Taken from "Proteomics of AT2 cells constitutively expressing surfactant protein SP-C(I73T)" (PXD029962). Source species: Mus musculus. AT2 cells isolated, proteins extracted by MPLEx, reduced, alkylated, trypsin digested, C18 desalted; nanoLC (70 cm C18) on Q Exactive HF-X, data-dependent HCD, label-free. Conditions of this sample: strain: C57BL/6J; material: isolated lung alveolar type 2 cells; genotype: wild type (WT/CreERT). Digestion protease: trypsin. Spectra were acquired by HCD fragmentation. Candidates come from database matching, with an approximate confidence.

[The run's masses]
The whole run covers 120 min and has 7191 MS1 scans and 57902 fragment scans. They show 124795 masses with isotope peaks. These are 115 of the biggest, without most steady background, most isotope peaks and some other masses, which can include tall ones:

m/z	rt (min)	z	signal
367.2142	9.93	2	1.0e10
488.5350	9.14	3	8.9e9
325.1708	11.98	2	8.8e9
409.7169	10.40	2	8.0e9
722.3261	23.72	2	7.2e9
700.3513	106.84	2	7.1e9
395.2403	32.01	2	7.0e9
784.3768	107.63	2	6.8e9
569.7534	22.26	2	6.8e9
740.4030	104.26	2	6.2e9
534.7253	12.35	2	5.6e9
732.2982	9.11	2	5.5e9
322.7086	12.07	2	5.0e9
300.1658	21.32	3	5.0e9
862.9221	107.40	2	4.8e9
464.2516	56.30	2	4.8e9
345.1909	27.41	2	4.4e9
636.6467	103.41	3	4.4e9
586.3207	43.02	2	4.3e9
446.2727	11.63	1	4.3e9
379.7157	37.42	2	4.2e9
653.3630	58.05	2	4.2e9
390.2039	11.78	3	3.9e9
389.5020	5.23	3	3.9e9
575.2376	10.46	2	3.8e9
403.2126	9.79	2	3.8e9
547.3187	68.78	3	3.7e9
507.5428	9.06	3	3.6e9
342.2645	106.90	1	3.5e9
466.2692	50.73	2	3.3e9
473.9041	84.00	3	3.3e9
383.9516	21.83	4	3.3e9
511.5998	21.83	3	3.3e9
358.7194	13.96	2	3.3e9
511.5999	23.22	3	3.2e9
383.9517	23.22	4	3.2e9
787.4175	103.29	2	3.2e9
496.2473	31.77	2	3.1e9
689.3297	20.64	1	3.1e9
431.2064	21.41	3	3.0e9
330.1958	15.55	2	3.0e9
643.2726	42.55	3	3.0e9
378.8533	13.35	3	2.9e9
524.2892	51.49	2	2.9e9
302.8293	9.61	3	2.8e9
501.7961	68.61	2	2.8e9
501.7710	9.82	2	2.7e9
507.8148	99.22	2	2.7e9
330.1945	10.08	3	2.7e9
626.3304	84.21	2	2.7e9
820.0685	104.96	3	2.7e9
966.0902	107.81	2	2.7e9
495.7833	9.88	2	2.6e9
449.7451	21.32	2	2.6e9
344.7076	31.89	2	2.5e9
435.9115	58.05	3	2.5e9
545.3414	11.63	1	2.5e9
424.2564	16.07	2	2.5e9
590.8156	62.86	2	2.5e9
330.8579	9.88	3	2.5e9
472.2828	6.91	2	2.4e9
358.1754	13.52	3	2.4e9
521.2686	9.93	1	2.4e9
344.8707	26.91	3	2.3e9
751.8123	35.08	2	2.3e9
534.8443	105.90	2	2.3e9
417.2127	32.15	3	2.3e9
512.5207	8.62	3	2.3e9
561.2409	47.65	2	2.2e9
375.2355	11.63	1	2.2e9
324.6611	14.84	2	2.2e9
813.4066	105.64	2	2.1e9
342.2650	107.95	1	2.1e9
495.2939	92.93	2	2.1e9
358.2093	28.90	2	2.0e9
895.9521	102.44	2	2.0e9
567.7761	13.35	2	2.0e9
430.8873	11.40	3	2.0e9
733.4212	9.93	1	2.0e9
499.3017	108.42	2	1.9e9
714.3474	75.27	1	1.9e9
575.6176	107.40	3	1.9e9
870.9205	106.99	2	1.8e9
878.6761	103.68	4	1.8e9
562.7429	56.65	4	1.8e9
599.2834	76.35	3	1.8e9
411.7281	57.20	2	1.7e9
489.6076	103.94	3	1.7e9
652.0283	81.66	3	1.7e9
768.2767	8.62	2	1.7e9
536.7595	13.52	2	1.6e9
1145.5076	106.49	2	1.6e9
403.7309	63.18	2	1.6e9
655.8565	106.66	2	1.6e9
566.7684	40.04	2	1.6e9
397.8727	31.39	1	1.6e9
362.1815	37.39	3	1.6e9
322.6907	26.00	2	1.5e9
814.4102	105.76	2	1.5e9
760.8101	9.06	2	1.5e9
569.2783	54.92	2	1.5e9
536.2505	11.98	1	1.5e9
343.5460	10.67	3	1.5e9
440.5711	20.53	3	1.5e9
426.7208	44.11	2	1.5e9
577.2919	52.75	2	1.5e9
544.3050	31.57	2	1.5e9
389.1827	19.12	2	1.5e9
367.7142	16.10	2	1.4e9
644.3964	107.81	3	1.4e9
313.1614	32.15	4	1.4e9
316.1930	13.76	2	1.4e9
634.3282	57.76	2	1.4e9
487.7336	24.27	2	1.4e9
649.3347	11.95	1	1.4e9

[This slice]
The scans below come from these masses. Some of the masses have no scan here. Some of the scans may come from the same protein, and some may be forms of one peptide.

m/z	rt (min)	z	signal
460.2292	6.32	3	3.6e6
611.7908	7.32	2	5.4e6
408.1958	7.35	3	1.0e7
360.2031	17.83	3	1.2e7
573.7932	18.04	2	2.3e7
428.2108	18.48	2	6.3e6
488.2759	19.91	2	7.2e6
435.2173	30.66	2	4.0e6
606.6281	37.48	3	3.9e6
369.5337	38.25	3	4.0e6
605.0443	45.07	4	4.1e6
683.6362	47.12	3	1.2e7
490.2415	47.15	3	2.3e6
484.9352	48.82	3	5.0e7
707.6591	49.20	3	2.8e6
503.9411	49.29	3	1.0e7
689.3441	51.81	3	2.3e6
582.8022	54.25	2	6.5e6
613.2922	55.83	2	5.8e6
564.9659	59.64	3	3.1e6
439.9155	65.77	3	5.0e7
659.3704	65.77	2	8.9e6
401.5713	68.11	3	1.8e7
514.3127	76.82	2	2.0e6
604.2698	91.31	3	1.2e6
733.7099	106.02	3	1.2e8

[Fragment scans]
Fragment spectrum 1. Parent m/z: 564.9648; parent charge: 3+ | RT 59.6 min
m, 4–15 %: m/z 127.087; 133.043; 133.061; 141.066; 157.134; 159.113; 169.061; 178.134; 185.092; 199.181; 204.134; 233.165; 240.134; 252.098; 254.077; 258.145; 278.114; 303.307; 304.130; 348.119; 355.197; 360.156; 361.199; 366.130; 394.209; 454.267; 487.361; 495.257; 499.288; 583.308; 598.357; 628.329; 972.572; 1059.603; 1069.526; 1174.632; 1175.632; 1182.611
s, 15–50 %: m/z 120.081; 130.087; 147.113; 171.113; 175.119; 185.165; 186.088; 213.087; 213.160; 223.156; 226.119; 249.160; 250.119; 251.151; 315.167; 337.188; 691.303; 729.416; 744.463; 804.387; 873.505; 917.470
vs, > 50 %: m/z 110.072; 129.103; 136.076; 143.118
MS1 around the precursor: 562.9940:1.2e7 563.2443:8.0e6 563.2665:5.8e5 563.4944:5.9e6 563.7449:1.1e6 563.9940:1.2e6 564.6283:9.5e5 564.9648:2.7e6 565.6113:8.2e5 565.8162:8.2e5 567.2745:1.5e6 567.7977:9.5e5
Candidate: AVANYDSVEAGEKLVK [firm]
Fragment assignments: y1-H2O (129.103), y1-NH3 (130.087), Imm-Y (136.076), a2 (143.118), y1 (147.113), b2 (171.113), int GEK (315.167), int YDS-H2O (348.119), int YDS (366.130), y4 (487.361), y7 (744.463), y8 (873.505), y9 (972.572), y10 (1059.603), y11 (1174.632), y11 isotope (1175.632)

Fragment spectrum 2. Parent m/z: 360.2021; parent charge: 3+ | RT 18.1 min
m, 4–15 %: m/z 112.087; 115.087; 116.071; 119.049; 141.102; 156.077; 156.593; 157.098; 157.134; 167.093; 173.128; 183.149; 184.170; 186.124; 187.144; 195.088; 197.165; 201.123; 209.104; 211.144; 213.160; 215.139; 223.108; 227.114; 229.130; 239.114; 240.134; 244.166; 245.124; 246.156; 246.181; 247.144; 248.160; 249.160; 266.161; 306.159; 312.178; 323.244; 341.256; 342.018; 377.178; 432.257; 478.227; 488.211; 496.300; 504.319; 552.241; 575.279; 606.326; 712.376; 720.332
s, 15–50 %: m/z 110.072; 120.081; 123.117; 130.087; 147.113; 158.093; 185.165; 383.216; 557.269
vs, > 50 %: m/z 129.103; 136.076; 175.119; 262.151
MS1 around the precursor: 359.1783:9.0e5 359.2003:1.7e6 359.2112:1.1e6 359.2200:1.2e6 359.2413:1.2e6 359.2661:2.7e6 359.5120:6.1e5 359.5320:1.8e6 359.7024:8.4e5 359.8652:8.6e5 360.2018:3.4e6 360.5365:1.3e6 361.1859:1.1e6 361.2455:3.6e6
Candidate: KVIYPTDSR [firm]
Fragment assignments: Imm-R-NH3 (112.087), Imm-Y (136.076), y1-NH3 (158.093), y1 (175.119), b2-NH3 (211.144), y2-NH3 (245.124), y2 (262.151), b3-H2O (323.244), b3 (341.256), y3 (377.178), y4 (478.227), b4 (504.319), y5-H2O (557.269), y5 (575.279), y6-H2O (720.332)

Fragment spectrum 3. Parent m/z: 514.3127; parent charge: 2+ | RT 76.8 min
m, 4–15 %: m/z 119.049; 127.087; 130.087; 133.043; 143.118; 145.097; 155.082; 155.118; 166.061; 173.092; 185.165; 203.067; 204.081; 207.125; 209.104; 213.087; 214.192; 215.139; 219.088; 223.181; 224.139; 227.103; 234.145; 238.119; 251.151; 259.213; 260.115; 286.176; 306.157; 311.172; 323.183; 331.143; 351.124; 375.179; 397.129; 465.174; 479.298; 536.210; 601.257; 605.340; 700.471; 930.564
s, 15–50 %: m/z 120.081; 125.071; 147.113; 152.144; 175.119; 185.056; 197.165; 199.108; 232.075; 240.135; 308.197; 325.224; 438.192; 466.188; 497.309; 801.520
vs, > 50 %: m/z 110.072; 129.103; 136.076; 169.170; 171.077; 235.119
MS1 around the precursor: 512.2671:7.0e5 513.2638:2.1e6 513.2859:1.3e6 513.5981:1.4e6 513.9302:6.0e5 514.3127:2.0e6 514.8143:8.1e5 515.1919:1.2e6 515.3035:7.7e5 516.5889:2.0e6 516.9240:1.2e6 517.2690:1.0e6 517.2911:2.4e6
Candidate: PETSVLILR [fair]
Fragment assignments: y1 (175.119), a2 (199.108), b2 (227.103), y6 (700.471), y7 (801.520), y8 (930.564)

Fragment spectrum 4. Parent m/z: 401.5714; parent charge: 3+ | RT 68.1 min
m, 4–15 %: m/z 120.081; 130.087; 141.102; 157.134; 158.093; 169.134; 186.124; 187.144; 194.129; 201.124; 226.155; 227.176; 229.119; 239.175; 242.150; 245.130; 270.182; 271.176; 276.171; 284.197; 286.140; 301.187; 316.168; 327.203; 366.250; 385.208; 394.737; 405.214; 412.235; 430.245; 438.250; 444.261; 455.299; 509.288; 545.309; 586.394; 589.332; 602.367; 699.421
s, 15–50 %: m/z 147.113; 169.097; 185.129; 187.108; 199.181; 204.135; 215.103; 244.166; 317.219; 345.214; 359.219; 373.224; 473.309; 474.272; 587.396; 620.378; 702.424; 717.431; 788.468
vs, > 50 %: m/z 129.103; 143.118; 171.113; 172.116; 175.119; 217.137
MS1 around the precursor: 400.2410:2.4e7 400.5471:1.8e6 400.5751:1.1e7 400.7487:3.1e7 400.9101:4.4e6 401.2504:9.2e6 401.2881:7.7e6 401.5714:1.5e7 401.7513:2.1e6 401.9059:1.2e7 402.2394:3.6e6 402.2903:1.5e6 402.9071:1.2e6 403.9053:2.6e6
Candidate: MIAVAPFKTPK [firm]
Fragment assignments: Imm-F (120.081), y1-H2O (129.103), y1-NH3 (130.087), y1 (147.113), a2 (217.137), y2-H2O (226.155), int AVA (242.150), y2 (244.166), b2 (245.130), int IAV (284.197), b3 (316.168), y3-H2O (327.203), y3 (345.214), y6²⁺ (359.219), int PFK (373.224), y7²⁺ (394.737), int APFK (444.261), y4-H2O (455.299), y4 (473.309), int PFKT (474.272), y5-H2O (602.367), y5 (620.378), y6-H2O (699.421), y6 (717.431), y7 (788.468)

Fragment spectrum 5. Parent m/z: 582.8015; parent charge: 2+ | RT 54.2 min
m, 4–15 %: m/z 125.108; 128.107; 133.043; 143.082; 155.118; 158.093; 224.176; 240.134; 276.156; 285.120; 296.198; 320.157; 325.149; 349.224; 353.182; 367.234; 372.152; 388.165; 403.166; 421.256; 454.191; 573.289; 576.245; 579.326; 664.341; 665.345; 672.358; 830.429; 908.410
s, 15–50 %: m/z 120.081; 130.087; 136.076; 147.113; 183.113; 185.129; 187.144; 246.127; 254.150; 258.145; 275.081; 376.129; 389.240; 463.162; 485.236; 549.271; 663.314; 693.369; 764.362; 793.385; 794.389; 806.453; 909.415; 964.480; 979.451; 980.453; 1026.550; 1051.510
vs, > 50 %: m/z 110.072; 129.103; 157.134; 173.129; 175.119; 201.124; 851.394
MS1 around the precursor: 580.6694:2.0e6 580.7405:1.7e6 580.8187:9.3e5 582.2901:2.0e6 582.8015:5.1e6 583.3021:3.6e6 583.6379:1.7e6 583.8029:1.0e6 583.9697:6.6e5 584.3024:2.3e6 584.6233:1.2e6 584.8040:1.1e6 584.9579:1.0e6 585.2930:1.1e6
Candidate: LSLSTNC[Carbamidomethyl]IEK [firm]
Fragment assignments: y1-H2O (129.103), y1-NH3 (130.087), Imm-C(cam) (133.043), y1 (147.113), a2 (173.129), b2-H2O (183.113), b2 (201.124), y2-H2O (258.145), y2 (276.156), b3-H2O (296.198), int TNC[Carbamidomethyl] (376.129), int NC[Carbamidomethyl]I (388.165), y3 (389.240), int C[Carbamidomethyl]IE (403.166), int STNC[Carbamidomethyl] (463.162), y4 (549.271), y5 (663.314), y6 (764.362), y7 (851.394), y8 (964.480), y9 (1051.510)

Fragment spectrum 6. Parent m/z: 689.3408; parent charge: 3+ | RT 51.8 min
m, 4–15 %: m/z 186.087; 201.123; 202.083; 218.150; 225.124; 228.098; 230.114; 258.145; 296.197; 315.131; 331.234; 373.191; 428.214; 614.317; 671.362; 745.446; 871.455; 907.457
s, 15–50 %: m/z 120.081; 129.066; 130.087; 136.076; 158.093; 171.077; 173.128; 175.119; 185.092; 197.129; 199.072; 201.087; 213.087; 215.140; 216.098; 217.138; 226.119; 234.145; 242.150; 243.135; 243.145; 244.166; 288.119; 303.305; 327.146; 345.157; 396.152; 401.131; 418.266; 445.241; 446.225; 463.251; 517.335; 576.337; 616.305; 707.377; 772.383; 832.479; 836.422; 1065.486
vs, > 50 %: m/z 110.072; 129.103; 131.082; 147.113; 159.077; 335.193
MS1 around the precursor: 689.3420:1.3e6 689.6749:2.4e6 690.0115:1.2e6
Candidate: SAELNKEVSSNAEMIQTSK [firm]
Fragment assignments: y1-H2O (129.103), y1-NH3 (130.087), a2 (131.082), y1 (147.113), b2 (159.077), y2 (234.145), b3 (288.119), int NAE (315.131), y3 (335.193), int MIQ (373.191), int AELN (428.214), y4-H2O (445.241), y4-NH3 (446.225), y4 (463.251), y5 (576.337), y6 (707.377), b7 (772.383), y7 (836.422), b8 (871.455), y8 (907.457)

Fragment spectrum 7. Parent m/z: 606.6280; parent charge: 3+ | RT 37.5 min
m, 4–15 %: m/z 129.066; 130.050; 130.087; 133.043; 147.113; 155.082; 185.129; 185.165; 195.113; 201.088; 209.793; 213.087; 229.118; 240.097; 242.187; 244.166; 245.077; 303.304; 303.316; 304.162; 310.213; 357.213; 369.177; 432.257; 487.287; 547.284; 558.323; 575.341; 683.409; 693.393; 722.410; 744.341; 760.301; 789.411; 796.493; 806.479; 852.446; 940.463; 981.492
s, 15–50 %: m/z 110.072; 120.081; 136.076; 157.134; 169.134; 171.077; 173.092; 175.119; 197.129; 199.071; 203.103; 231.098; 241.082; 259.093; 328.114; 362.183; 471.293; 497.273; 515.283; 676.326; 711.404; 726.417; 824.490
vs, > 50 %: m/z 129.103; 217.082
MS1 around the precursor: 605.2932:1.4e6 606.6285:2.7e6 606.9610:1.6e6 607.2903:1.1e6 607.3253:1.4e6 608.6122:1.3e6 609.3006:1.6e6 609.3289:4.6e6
Candidate: KLDGTPVIKEDEEEES [good]
Fragment assignments: y2-H2O (217.082), b2 (242.187), b3 (357.213), a5 (487.287), b5-H2O (497.273), b5 (515.283), a7 (683.409), b7-H2O (693.393), b7 (711.404), a8 (796.493), b8-H2O (806.479), b8 (824.490)

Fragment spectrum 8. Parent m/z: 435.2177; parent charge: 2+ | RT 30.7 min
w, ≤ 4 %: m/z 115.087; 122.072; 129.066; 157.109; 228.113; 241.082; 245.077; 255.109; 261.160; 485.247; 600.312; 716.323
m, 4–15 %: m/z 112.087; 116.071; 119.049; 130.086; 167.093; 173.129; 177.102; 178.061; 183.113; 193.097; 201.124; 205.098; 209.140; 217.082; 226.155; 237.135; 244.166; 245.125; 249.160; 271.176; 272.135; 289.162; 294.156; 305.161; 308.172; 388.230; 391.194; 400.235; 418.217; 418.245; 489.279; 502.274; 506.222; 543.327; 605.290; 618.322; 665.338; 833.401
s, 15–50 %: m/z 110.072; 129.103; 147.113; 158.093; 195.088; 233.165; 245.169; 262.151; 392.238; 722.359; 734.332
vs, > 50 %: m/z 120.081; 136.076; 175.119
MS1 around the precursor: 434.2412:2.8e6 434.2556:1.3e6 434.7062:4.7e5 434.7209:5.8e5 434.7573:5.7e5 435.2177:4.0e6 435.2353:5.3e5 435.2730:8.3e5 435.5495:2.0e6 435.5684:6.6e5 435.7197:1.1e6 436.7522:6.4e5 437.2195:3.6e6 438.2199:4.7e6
Candidate: FGYNVNR [firm]
Fragment assignments: Imm-R-NH3 (112.087), Imm-F (120.081), Imm-Y (136.076), y1-H2O (157.109), y1-NH3 (158.093), y1 (175.119), a2 (177.102), b2 (205.098), y2-NH3 (272.135), y2 (289.162), y3 (388.230), y4-NH3 (485.247), y4 (502.274), y5 (665.338), y6 (722.359)

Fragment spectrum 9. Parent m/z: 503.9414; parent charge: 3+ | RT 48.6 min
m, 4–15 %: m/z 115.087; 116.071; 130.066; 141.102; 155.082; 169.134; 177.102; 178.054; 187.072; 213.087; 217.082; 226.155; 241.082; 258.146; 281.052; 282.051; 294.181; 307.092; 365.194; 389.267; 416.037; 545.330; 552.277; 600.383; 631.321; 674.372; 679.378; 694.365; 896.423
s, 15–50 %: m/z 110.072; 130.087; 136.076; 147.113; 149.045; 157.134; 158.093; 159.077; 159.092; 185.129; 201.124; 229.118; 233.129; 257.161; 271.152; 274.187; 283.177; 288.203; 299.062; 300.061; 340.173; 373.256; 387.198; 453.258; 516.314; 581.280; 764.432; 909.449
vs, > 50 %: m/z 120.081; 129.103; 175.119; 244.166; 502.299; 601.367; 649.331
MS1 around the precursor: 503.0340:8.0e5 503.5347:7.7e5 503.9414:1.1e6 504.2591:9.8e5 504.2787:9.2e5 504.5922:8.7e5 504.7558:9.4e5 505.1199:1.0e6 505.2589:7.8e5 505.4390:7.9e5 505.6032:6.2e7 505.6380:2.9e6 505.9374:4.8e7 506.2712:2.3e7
Candidate: KPPPD[Carbamidomethyl]GPYVEVVR [tentative]; else K[Carbamidomethyl]PPPDGPYVEVVR [speculative]; else [Carbamidomethyl]-KPPPDGPYVEVVR [speculative]
The peaks do not settle the modification site.
Fragment assignments (top candidate): Imm-Y (136.076), y1-NH3 (158.093), y1 (175.119), b2 (226.155), y2-NH3 (257.161), y2 (274.187), y3 (373.256), y4 (502.299), y5 (601.367), b6-H2O (631.321), b6 (649.331), y6 (764.432), b8 (909.449)

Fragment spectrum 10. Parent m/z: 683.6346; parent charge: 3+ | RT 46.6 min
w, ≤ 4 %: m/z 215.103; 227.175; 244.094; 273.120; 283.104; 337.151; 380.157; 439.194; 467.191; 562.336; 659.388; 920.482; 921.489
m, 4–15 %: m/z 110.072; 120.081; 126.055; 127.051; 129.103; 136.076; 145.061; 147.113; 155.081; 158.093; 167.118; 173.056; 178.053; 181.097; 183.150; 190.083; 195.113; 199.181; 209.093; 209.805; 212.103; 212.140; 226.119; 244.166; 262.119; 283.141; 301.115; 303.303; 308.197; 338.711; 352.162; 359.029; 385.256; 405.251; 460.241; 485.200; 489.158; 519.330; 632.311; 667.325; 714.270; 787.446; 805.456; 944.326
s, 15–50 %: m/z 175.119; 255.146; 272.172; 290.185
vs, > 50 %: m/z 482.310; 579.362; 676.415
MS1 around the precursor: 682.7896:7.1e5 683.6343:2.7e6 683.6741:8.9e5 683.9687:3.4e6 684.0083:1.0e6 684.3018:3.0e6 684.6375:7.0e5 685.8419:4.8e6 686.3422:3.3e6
Candidate: GDQPGASGDNDDDEPPPLPR [firm]
Fragment assignments: a2 (145.061), int PG (155.081), y1-NH3 (158.093), int PP-CO (167.118), b2 (173.056), y1 (175.119), int PP (195.113), int QP (226.119), int DQ (244.094), y2-NH3 (255.146), y2 (272.172), a3 (273.120), b3-H2O (283.104), int QPG (283.141), y5²⁺ (290.185), b3 (301.115), int PPL (308.197), y6²⁺ (338.711), b4-H2O (380.157), y3 (385.256), int PPPL (405.251), y4 (482.310), int PGASGD (485.200), y5-NH3 (562.336), y5 (579.362), y6-NH3 (659.388), y6 (676.415), y7-H2O (787.446), y7 (805.456), y8 (920.482), y8 isotope (921.489)

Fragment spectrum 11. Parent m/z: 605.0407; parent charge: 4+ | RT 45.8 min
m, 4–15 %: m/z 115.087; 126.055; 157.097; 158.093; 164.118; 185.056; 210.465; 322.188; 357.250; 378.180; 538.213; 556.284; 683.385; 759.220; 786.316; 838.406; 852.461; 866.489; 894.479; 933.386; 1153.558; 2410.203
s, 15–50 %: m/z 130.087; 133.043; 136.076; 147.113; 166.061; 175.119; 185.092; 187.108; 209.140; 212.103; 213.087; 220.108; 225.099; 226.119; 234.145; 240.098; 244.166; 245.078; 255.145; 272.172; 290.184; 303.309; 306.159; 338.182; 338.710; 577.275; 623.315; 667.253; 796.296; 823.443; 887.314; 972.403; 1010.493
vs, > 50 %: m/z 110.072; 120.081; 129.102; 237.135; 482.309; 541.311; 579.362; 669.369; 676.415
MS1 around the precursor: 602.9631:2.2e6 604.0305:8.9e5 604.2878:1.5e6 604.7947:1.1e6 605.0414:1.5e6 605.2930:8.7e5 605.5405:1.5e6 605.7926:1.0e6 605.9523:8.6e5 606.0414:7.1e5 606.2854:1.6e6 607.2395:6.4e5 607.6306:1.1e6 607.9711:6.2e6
Compared with scan 10, the neutral mass is about 368.25 Da heavier. The peaks in common include that scan's y1, y2, y4, y5, y5²⁺, y6 and y6²⁺. Moved by the same mass: scan 10's b2 to 541.311 (b5 here), b3 to 669.369 (b6 here).
Candidate: IVRGDQPGASGDNDDDEPPPLPR [good]
Fragment assignments: y1-NH3 (158.093), y1 (175.119), int PGA (226.119), y2-NH3 (255.145), y2 (272.172), y5²⁺ (290.184), y6²⁺ (338.710), y4 (482.309), b5 (541.311), y5 (579.362), b6 (669.369), y6 (676.415), b8 (823.443), a9 (866.489), b9 (894.479), b12 (1153.558)

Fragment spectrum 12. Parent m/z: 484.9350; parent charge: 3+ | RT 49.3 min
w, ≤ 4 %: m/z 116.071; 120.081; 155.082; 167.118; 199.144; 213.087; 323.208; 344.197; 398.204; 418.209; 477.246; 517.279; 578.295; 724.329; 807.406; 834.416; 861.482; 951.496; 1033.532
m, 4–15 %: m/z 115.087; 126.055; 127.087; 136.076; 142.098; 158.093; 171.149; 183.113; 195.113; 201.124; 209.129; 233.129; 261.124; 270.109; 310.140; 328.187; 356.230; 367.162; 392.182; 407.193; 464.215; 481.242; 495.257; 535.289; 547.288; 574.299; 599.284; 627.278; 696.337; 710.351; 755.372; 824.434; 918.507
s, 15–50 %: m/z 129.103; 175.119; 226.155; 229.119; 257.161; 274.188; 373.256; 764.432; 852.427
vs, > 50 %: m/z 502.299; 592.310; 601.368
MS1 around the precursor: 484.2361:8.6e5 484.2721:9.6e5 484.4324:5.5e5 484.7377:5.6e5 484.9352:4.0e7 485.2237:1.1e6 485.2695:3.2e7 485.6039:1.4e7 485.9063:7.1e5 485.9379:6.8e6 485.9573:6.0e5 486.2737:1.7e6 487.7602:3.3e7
Candidate: KPPPDGPYVEVVR [firm]
Fragment assignments: int GP-CO (127.087), Imm-Y (136.076), int GP (155.082), y1-NH3 (158.093), int PP-CO (167.118), int VV-CO (171.149), y1 (175.119), int PP (195.113), int VV (199.144), int VE-CO (201.124), b2-NH3 (209.129), int PD (213.087), b2 (226.155), int VE (229.119), int PY-CO (233.129), y2-NH3 (257.161), int PY (261.124), int PDG (270.109), y2 (274.188), int PPD (310.140), b3 (323.208), int VEV (328.187), y3-NH3 (356.230), int PPDG (367.162), y3 (373.256), int YVE (392.182), int PPPD (407.193), int PPPDG (464.215), y4 (502.299), b5 (535.289), b6-H2O (574.299), b6 (592.310), y5 (601.368), int PPDGPY (627.278), y6 (764.432), a8 (824.434), b8-H2O (834.416), b8 (852.427), y7 (861.482), y8 (918.507), b9 (951.496), y9 (1033.532)

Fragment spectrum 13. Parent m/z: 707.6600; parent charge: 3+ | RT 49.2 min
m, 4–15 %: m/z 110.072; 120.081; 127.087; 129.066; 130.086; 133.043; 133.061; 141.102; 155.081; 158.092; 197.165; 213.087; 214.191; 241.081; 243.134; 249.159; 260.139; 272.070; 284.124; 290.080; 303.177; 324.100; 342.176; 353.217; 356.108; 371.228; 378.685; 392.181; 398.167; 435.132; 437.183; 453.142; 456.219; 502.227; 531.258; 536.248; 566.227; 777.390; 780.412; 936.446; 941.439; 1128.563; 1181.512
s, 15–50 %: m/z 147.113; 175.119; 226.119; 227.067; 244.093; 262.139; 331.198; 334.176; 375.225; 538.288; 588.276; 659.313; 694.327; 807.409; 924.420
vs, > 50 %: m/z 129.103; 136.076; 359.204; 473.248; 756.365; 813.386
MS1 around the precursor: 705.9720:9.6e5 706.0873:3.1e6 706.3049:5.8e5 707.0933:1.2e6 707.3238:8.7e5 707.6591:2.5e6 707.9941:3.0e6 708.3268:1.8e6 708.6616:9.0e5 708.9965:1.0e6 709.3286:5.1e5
Candidate: KIEC[Carbamidomethyl]YLEEDQGPADNPSR [firm]
Fragment assignments: int GP-CO (127.087), Imm-C(cam) (133.043), Imm-Y (136.076), int GP (155.081), y1-NH3 (158.092), y1 (175.119), a2 (214.191), int GPA (226.119), int IE (243.134), int DQ (244.093), int EC[Carbamidomethyl]-H2O (272.070), int PAD (284.124), int EC[Carbamidomethyl] (290.080), int C[Carbamidomethyl]Y (324.100), y3-NH3 (342.176), b3-H2O (353.217), y3 (359.204), b3 (371.228), y7²⁺ (378.685), int DQGP (398.167), int EC[Carbamidomethyl]Y-H2O (435.132), int C[Carbamidomethyl]YL (437.183), int EC[Carbamidomethyl]Y (453.142), y4-NH3 (456.219), y4 (473.248), b4 (531.258), int IEC[Carbamidomethyl]Y (566.227), y5 (588.276), y6 (659.313), b5 (694.327), y7 (756.365), b6 (807.409), y8 (813.386), y9-NH3 (924.420), b7 (936.446), y9 (941.439)

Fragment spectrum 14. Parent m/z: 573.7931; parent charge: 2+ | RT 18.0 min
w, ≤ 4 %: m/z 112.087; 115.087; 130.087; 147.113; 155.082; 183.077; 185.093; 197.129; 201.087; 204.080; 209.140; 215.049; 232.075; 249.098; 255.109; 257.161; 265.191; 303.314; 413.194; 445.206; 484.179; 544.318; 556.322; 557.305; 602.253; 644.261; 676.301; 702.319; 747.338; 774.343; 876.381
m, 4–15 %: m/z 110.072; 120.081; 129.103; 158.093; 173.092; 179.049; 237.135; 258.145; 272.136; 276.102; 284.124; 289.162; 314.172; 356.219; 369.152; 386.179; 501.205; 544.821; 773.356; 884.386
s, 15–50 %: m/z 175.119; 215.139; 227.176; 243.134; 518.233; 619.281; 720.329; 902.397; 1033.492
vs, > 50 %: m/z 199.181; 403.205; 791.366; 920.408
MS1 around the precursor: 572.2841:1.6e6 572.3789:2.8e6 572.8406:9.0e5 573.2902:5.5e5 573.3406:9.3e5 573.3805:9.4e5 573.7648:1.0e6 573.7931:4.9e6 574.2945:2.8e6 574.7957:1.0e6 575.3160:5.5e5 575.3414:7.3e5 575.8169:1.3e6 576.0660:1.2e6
Candidate: ILEATTDNNR [firm]
Fragment assignments: Imm-R-NH3 (112.087), int AT-H2O (155.082), y1-NH3 (158.093), int AT (173.092), y1 (175.119), int EA-H2O (183.077), a2 (199.181), int EA (201.087), int LE-CO (215.139), b2 (227.176), int LE (243.134), y2-NH3 (272.136), y2 (289.162), int LEA (314.172), b3 (356.219), y3-NH3 (386.179), y3 (403.205), y4-NH3 (501.205), y4 (518.233), y5-NH3 (602.253), y5 (619.281), y6-H2O (702.319), y6 (720.329), y7-H2O (773.356), y7-NH3 (774.343), y7 (791.366), y8-H2O (902.397), y8 (920.408), y9 (1033.492)

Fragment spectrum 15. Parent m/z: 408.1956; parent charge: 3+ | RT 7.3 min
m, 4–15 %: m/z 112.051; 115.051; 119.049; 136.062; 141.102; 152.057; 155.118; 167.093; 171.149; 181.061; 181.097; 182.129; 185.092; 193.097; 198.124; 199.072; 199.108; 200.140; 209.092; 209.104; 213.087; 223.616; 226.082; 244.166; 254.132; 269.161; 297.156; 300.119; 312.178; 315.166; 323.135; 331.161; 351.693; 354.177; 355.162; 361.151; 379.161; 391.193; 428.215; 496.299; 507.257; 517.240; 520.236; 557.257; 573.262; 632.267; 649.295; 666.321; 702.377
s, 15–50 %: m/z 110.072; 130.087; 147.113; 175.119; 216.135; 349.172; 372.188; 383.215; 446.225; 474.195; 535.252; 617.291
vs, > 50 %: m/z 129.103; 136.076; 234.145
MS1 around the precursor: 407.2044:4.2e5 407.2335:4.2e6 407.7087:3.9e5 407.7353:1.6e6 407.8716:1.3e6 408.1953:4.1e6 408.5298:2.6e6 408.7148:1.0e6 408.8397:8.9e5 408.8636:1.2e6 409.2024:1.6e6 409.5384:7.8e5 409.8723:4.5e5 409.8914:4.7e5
Candidate: KADGYNQPDSK [firm]
Fragment assignments: y1-H2O (129.103), y1-NH3 (130.087), Imm-Y (136.076), y1 (147.113), b2-H2O (182.129), int PD-CO (185.092), b2 (200.140), int PD (213.087), y2-H2O (216.135), y4²⁺ (223.616), y2 (234.145), b3-H2O (297.156), int PDS (300.119), b3 (315.166), y3-H2O (331.161), y3 (349.172), b4-H2O (354.177), b4-NH3 (355.162), b4 (372.188), y4-H2O (428.215), y4 (446.225), a5 (507.257), b5-H2O (517.240), b5 (535.252), y5-NH3 (557.257), b6-NH3 (632.267), b6 (649.295)

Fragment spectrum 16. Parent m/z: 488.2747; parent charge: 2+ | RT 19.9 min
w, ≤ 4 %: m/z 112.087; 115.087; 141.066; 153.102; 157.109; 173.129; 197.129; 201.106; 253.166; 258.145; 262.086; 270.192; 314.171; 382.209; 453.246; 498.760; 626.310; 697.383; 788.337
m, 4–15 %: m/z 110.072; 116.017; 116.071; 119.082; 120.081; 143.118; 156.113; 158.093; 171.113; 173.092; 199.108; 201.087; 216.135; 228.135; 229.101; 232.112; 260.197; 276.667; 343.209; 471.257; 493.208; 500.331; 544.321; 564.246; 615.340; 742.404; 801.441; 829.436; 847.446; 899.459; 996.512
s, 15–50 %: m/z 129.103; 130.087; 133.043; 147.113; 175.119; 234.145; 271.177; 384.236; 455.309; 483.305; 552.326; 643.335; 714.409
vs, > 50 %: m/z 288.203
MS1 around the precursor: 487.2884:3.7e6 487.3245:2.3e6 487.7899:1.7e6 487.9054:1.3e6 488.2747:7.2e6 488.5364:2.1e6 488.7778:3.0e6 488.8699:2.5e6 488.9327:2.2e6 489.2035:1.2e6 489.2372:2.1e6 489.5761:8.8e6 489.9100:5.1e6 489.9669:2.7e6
Candidate: RLNVC[Carbamidomethyl]VSK [firm]
Fragment assignments: Imm-R-NH3 (112.087), y1-H2O (129.103), y1-NH3 (130.087), Imm-C(cam) (133.043), y1 (147.113), y2-H2O (216.135), y2 (234.145), b2-NH3 (253.166), b2 (270.192), b3 (384.236), a4 (455.309), b4 (483.305), a5 (615.340), b5-NH3 (626.310), b5 (643.335), a6 (714.409), b6 (742.404), a7 (801.441), b7 (829.436)

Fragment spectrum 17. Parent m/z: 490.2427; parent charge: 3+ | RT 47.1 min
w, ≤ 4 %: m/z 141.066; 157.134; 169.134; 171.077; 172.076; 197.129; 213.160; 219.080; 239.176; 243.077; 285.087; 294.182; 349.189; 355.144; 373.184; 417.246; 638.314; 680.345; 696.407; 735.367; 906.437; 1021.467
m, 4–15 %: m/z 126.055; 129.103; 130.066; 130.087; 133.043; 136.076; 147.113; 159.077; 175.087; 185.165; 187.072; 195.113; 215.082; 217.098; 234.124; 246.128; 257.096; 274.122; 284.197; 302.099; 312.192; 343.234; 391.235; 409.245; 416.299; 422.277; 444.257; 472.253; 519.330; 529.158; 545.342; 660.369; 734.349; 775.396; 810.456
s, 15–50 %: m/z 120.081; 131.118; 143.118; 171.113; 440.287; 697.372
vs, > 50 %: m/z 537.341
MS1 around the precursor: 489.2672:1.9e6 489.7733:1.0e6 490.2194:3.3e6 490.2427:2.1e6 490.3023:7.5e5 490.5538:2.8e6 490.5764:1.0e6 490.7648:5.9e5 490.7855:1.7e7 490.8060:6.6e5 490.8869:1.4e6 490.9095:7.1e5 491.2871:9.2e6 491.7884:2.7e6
Candidate: SREVFDPAEQYK [good]
Fragment assignments: Imm-F (120.081), y1-H2O (129.103), y1-NH3 (130.087), Imm-Y (136.076), y1 (147.113), b3 (373.184), a4 (444.257), b4 (472.253), y5 (638.314), b6 (734.349), y6 (735.367)
Probable second peptide in the scan: AVLC[Carbamidomethyl]PPPVK (2+), giving b2 (171.113), b3 (284.197), y3 (343.234), y4 (440.287), y5 (537.341), y6 (697.372), y7 (810.456)

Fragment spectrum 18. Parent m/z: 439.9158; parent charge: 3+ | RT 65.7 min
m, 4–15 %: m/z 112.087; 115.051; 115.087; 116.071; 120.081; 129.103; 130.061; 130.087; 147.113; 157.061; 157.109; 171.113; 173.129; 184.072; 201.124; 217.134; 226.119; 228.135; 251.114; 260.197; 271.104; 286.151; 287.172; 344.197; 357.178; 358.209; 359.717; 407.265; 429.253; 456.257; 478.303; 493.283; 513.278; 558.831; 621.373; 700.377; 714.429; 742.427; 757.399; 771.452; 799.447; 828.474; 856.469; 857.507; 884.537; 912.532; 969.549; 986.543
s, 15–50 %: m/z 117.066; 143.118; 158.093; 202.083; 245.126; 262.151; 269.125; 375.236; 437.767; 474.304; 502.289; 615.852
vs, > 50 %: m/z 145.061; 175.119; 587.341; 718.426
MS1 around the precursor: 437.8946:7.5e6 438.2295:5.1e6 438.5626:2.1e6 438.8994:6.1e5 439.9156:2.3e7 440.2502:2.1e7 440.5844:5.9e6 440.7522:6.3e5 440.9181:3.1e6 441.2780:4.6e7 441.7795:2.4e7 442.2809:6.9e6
Candidate: SGGIERPFVLSR [firm]
Fragment assignments: Imm-R-NH3 (112.087), int GG (115.051), a2 (117.066), Imm-F (120.081), int GI-CO (143.118), b2 (145.061), y1-H2O (157.109), y1-NH3 (158.093), int GI (171.113), int LS-CO (173.129), y1 (175.119), b3-H2O (184.072), int LS (201.124), b3 (202.083), int GGI (228.135), y2-NH3 (245.126), y2 (262.151), int ER (286.151), int PFV (344.197), int GGIE (357.178), y3-NH3 (358.209), y6²⁺ (359.717), y3 (375.236), y7-NH3²⁺ (429.253), y7²⁺ (437.767), int GIER (456.257), y4 (474.304), y8-H2O²⁺ (493.283), y8²⁺ (502.289), y9²⁺ (558.831), y10²⁺ (587.341), y11²⁺ (615.852), y5 (621.373), y6 (718.426), y7-NH3 (857.507), y8-NH3 (986.543)

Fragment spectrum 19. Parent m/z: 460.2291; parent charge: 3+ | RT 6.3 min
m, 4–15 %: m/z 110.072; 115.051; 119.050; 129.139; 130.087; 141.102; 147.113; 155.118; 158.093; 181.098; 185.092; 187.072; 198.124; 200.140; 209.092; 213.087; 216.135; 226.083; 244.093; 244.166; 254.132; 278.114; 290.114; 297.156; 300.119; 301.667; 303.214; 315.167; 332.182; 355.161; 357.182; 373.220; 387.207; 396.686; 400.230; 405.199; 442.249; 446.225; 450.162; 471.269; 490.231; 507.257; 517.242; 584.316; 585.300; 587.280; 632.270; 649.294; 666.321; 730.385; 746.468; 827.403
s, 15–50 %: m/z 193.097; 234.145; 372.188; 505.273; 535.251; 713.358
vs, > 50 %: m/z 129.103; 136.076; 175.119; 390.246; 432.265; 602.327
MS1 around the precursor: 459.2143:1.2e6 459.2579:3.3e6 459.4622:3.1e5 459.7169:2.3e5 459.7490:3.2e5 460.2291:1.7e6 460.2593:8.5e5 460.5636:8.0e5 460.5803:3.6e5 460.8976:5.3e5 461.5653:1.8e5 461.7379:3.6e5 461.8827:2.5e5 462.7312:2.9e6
Relative to scan 15, this peptide measures about 156.10 Da heavier. The peaks in common include that scan's b2, b3, b4, b5 and b6. Moved by the same mass, divided by the ion's charge: scan 15's y1 to 303.214 (y2 here), y2 to 390.246 (y3 here), y3 to 505.273 (y4 here), y4 to 602.327 (y5 here), y4²⁺ to 301.667 (y5²⁺ here).
Candidate: KADGYNQPDSKR [firm]
Fragment assignments: Imm-Y (136.076), y1-NH3 (158.093), y1 (175.119), int PD-CO (185.092), int AD (187.072), int SK-H2O (198.124), b2 (200.140), int PD (213.087), int SK (216.135), int ADG (244.093), int YN (278.114), b3-H2O (297.156), int PDS (300.119), y5²⁺ (301.667), y2 (303.214), b3 (315.167), b4-NH3 (355.161), y6-NH3²⁺ (357.182), b4 (372.188), y3-NH3 (373.220), y3 (390.246), int DGYN (450.162), y4 (505.273), a5 (507.257), b5-H2O (517.242), b5 (535.251), y5-H2O (584.316), y5-NH3 (585.300), y5 (602.327), b6-NH3 (632.270), b6 (649.294), y6-NH3 (713.358), y6 (730.385), y7-NH3 (827.403)

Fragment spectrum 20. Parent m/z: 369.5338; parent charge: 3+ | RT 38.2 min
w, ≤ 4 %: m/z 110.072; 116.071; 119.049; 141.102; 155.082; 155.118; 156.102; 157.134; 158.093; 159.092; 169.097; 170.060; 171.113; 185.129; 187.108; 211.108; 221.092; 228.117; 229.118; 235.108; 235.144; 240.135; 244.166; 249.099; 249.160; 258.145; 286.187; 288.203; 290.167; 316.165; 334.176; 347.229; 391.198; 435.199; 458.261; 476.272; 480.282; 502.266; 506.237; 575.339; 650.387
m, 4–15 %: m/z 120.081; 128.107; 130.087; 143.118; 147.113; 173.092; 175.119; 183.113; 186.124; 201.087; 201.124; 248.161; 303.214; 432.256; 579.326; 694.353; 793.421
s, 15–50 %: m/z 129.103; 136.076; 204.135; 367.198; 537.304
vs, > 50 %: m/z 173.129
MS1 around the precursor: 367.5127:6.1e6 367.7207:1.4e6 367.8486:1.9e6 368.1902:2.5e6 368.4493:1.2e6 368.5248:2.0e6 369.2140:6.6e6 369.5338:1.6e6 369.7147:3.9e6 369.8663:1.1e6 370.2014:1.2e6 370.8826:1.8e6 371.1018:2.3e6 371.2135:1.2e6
Candidate: IAEVDFEKR [firm]
Fragment assignments: Imm-F (120.081), a2 (157.134), y1-NH3 (158.093), y1 (175.119), b2 (185.129), y2-NH3 (286.187), y4²⁺ (290.167), y2 (303.214), y3 (432.256), y4 (579.326), y5 (694.353), y6 (793.421)

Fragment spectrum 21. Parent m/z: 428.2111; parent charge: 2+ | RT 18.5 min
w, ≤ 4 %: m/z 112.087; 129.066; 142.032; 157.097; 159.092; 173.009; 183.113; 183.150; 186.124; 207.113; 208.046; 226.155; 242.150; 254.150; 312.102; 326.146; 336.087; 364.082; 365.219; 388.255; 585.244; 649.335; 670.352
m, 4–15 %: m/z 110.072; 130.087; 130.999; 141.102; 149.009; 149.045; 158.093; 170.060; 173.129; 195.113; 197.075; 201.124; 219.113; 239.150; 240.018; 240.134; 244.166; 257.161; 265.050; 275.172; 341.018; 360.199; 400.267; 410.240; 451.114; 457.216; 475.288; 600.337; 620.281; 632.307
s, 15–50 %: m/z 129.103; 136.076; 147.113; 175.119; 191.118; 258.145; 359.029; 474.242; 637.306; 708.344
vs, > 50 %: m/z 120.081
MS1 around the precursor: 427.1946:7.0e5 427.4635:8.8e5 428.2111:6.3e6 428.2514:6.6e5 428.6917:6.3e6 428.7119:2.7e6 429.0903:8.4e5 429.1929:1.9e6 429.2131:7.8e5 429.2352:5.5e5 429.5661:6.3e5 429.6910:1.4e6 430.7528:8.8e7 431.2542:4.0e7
Candidate: FAYNGQR [firm]
Fragment assignments: Imm-R-NH3 (112.087), Imm-F (120.081), Imm-Y (136.076), y1-NH3 (158.093), y1 (175.119), a2 (191.118), b2 (219.113), y3 (360.199), y4-NH3 (457.216), y4 (474.242), y5-NH3 (620.281), y5 (637.306), y6 (708.344)

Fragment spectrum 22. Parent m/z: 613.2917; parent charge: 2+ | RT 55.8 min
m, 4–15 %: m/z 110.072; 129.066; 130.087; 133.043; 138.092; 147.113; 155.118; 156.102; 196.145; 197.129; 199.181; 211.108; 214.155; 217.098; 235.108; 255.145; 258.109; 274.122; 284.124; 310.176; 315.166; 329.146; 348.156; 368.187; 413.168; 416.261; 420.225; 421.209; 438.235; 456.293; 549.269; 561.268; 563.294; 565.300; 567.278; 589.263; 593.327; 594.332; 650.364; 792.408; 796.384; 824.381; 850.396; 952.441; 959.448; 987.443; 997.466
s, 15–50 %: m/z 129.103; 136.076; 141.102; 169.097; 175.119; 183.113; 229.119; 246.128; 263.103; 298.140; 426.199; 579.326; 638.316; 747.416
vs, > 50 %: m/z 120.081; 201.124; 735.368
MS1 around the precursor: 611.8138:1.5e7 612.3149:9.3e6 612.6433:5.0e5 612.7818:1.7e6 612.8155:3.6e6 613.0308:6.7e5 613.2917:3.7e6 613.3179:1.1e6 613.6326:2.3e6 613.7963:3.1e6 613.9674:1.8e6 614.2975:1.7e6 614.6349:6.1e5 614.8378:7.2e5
Relative to scan 17, this peptide measures about 243.14 Da lighter. Shared peaks include that scan's y1, y5 and y6. Shifted by that mass: scan 17's b4 to 229.119 (b2 here).
Candidate: EVFDPAEQYK [firm]
Fragment assignments: Imm-F (120.081), y1-H2O (129.103), y1-NH3 (130.087), Imm-Y (136.076), int PA-CO (141.102), y1 (147.113), int PA (169.097), a2 (201.124), b2-H2O (211.108), b2 (229.119), int FD-CO (235.108), int EQ (258.109), int FD (263.103), int DPA (284.124), int PAE (298.140), y2 (310.176), int AEQ (329.146), y6²⁺ (368.187), int DPAE (413.168), y3-H2O (420.225), y3-NH3 (421.209), int PAEQ (426.199), y3 (438.235), y4-H2O (549.269), y4 (567.278), int PAEQY (589.263), y5 (638.316), y6 (735.368), y7 (850.396), y8 (997.466)

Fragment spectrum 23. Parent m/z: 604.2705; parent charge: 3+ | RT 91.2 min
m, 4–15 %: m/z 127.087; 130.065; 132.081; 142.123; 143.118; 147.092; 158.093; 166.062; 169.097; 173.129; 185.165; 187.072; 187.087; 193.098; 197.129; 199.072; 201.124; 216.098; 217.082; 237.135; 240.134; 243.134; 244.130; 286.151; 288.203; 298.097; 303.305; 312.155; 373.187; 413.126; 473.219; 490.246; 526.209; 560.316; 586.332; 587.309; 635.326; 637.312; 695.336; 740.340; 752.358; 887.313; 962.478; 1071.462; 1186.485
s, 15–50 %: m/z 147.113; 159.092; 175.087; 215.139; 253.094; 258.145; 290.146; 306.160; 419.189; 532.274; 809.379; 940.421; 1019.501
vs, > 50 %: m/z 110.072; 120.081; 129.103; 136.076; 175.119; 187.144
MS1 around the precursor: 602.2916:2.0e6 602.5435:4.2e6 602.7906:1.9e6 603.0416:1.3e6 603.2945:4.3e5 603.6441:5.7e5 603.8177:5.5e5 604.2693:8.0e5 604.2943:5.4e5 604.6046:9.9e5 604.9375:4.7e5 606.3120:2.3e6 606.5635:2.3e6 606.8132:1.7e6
Candidate: TLLC[Carbamidomethyl]HDMMGGYLEDR [firm]
Fragment assignments: Imm-H (110.072), Imm-Y (136.076), y1-NH3 (158.093), y1 (175.119), a2 (187.144), b2-H2O (197.129), b2 (215.139), int LE (243.134), int HD (253.094), y2 (290.146), int C[Carbamidomethyl]H (298.097), int C[Carbamidomethyl]HD (413.126), y3 (419.189), int LC[Carbamidomethyl]HD (526.209), y4 (532.274), y5 (695.336), b6 (740.340), y6 (752.358), y7 (809.379), y8 (940.421), y9 (1071.462), y10 (1186.485)

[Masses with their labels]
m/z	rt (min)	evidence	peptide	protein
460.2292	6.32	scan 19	KADGYNQPDSKR	Hnrnpr
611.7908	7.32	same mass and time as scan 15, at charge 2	KADGYNQPDSK	Hnrnpr
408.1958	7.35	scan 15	KADGYNQPDSK	Hnrnpr
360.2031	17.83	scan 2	KVIYPTDSR	Slc44a2
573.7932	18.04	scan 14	ILEATTDNNR	Krt13 (or a close relative), a contaminant
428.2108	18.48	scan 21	FAYNGQR	Nt5c3b
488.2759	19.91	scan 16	RLNVC[Carbamidomethyl]VSK	Hnrnpll
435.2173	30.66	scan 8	FGYNVNR	Nop16
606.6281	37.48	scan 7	KLDGTPVIKEDEEEES	Dnal1
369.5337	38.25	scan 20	IAEVDFEKR	Dnajc7
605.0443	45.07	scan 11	IVRGDQPGASGDNDDDEPPPLPR	Pgrmc1
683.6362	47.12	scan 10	GDQPGASGDNDDDEPPPLPR	Pgrmc1
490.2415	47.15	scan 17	SREVFDPAEQYK	Casp6
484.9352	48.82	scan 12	KPPPDGPYVEVVR	Gsta4
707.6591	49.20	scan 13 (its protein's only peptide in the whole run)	KIEC[Carbamidomethyl]YLEEDQGPADNPSR	Cep41 (rests on one peptide)
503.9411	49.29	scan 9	KPPPD[Carbamidomethyl]GPYVEVVR (uncertain)	Gsta4, if the peptide is right
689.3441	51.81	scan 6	SAELNKEVSSNAEMIQTSK	Krt13 (or a close relative), a contaminant
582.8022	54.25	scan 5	LSLSTNC[Carbamidomethyl]IEK	Dnal1
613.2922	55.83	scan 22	EVFDPAEQYK	Casp6
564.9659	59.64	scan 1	AVANYDSVEAGEKLVK	Hsd17b4
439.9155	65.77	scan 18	SGGIERPFVLSR	Ganab
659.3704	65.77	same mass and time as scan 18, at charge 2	SGGIERPFVLSR	Ganab
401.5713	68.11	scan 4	MIAVAPFKTPK	Gsta4
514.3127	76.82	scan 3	PETSVLILR (uncertain)	Ganab, if the peptide is right
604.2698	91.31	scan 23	TLLC[Carbamidomethyl]HDMMGGYLEDR	Engase
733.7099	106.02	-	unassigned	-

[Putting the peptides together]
- Scans 4 and 12: 2 peptides of Glutathione S-transferase A4 (Gsta4, P24472). These scans cover residues 105-115 and 205-217 of its 222 residues. Scan 9 may belong here too.
- Scans 5 and 7: 2 peptides of Dynein axonemal light chain 1 (Dnal1, Q05A62). These scans cover residues 53-62 and 175-190 of its 190 residues.
- Scans 6 and 14: 2 peptides of Keratin, type I cytoskeletal 13 (Krt13, P08730), a common contaminant. These scans cover residues 158-167 and 292-310 of its 437 residues.
- Scans 10 and 11: 2 peptides of Membrane-associated progesterone receptor component 1 (Pgrmc1, O55022). These scans cover residues 45-67 of its 195 residues.
- Scans 15 and 19: 2 peptides of Heterogeneous nuclear ribonucleoprotein Q (Hnrnpr, Q8VHM5). These scans cover residues 573-584 of its 632 residues.
- Scans 17 and 22: 2 peptides of Caspase-6 (Casp6, O08738). These scans cover residues 10-21 of its 276 residues.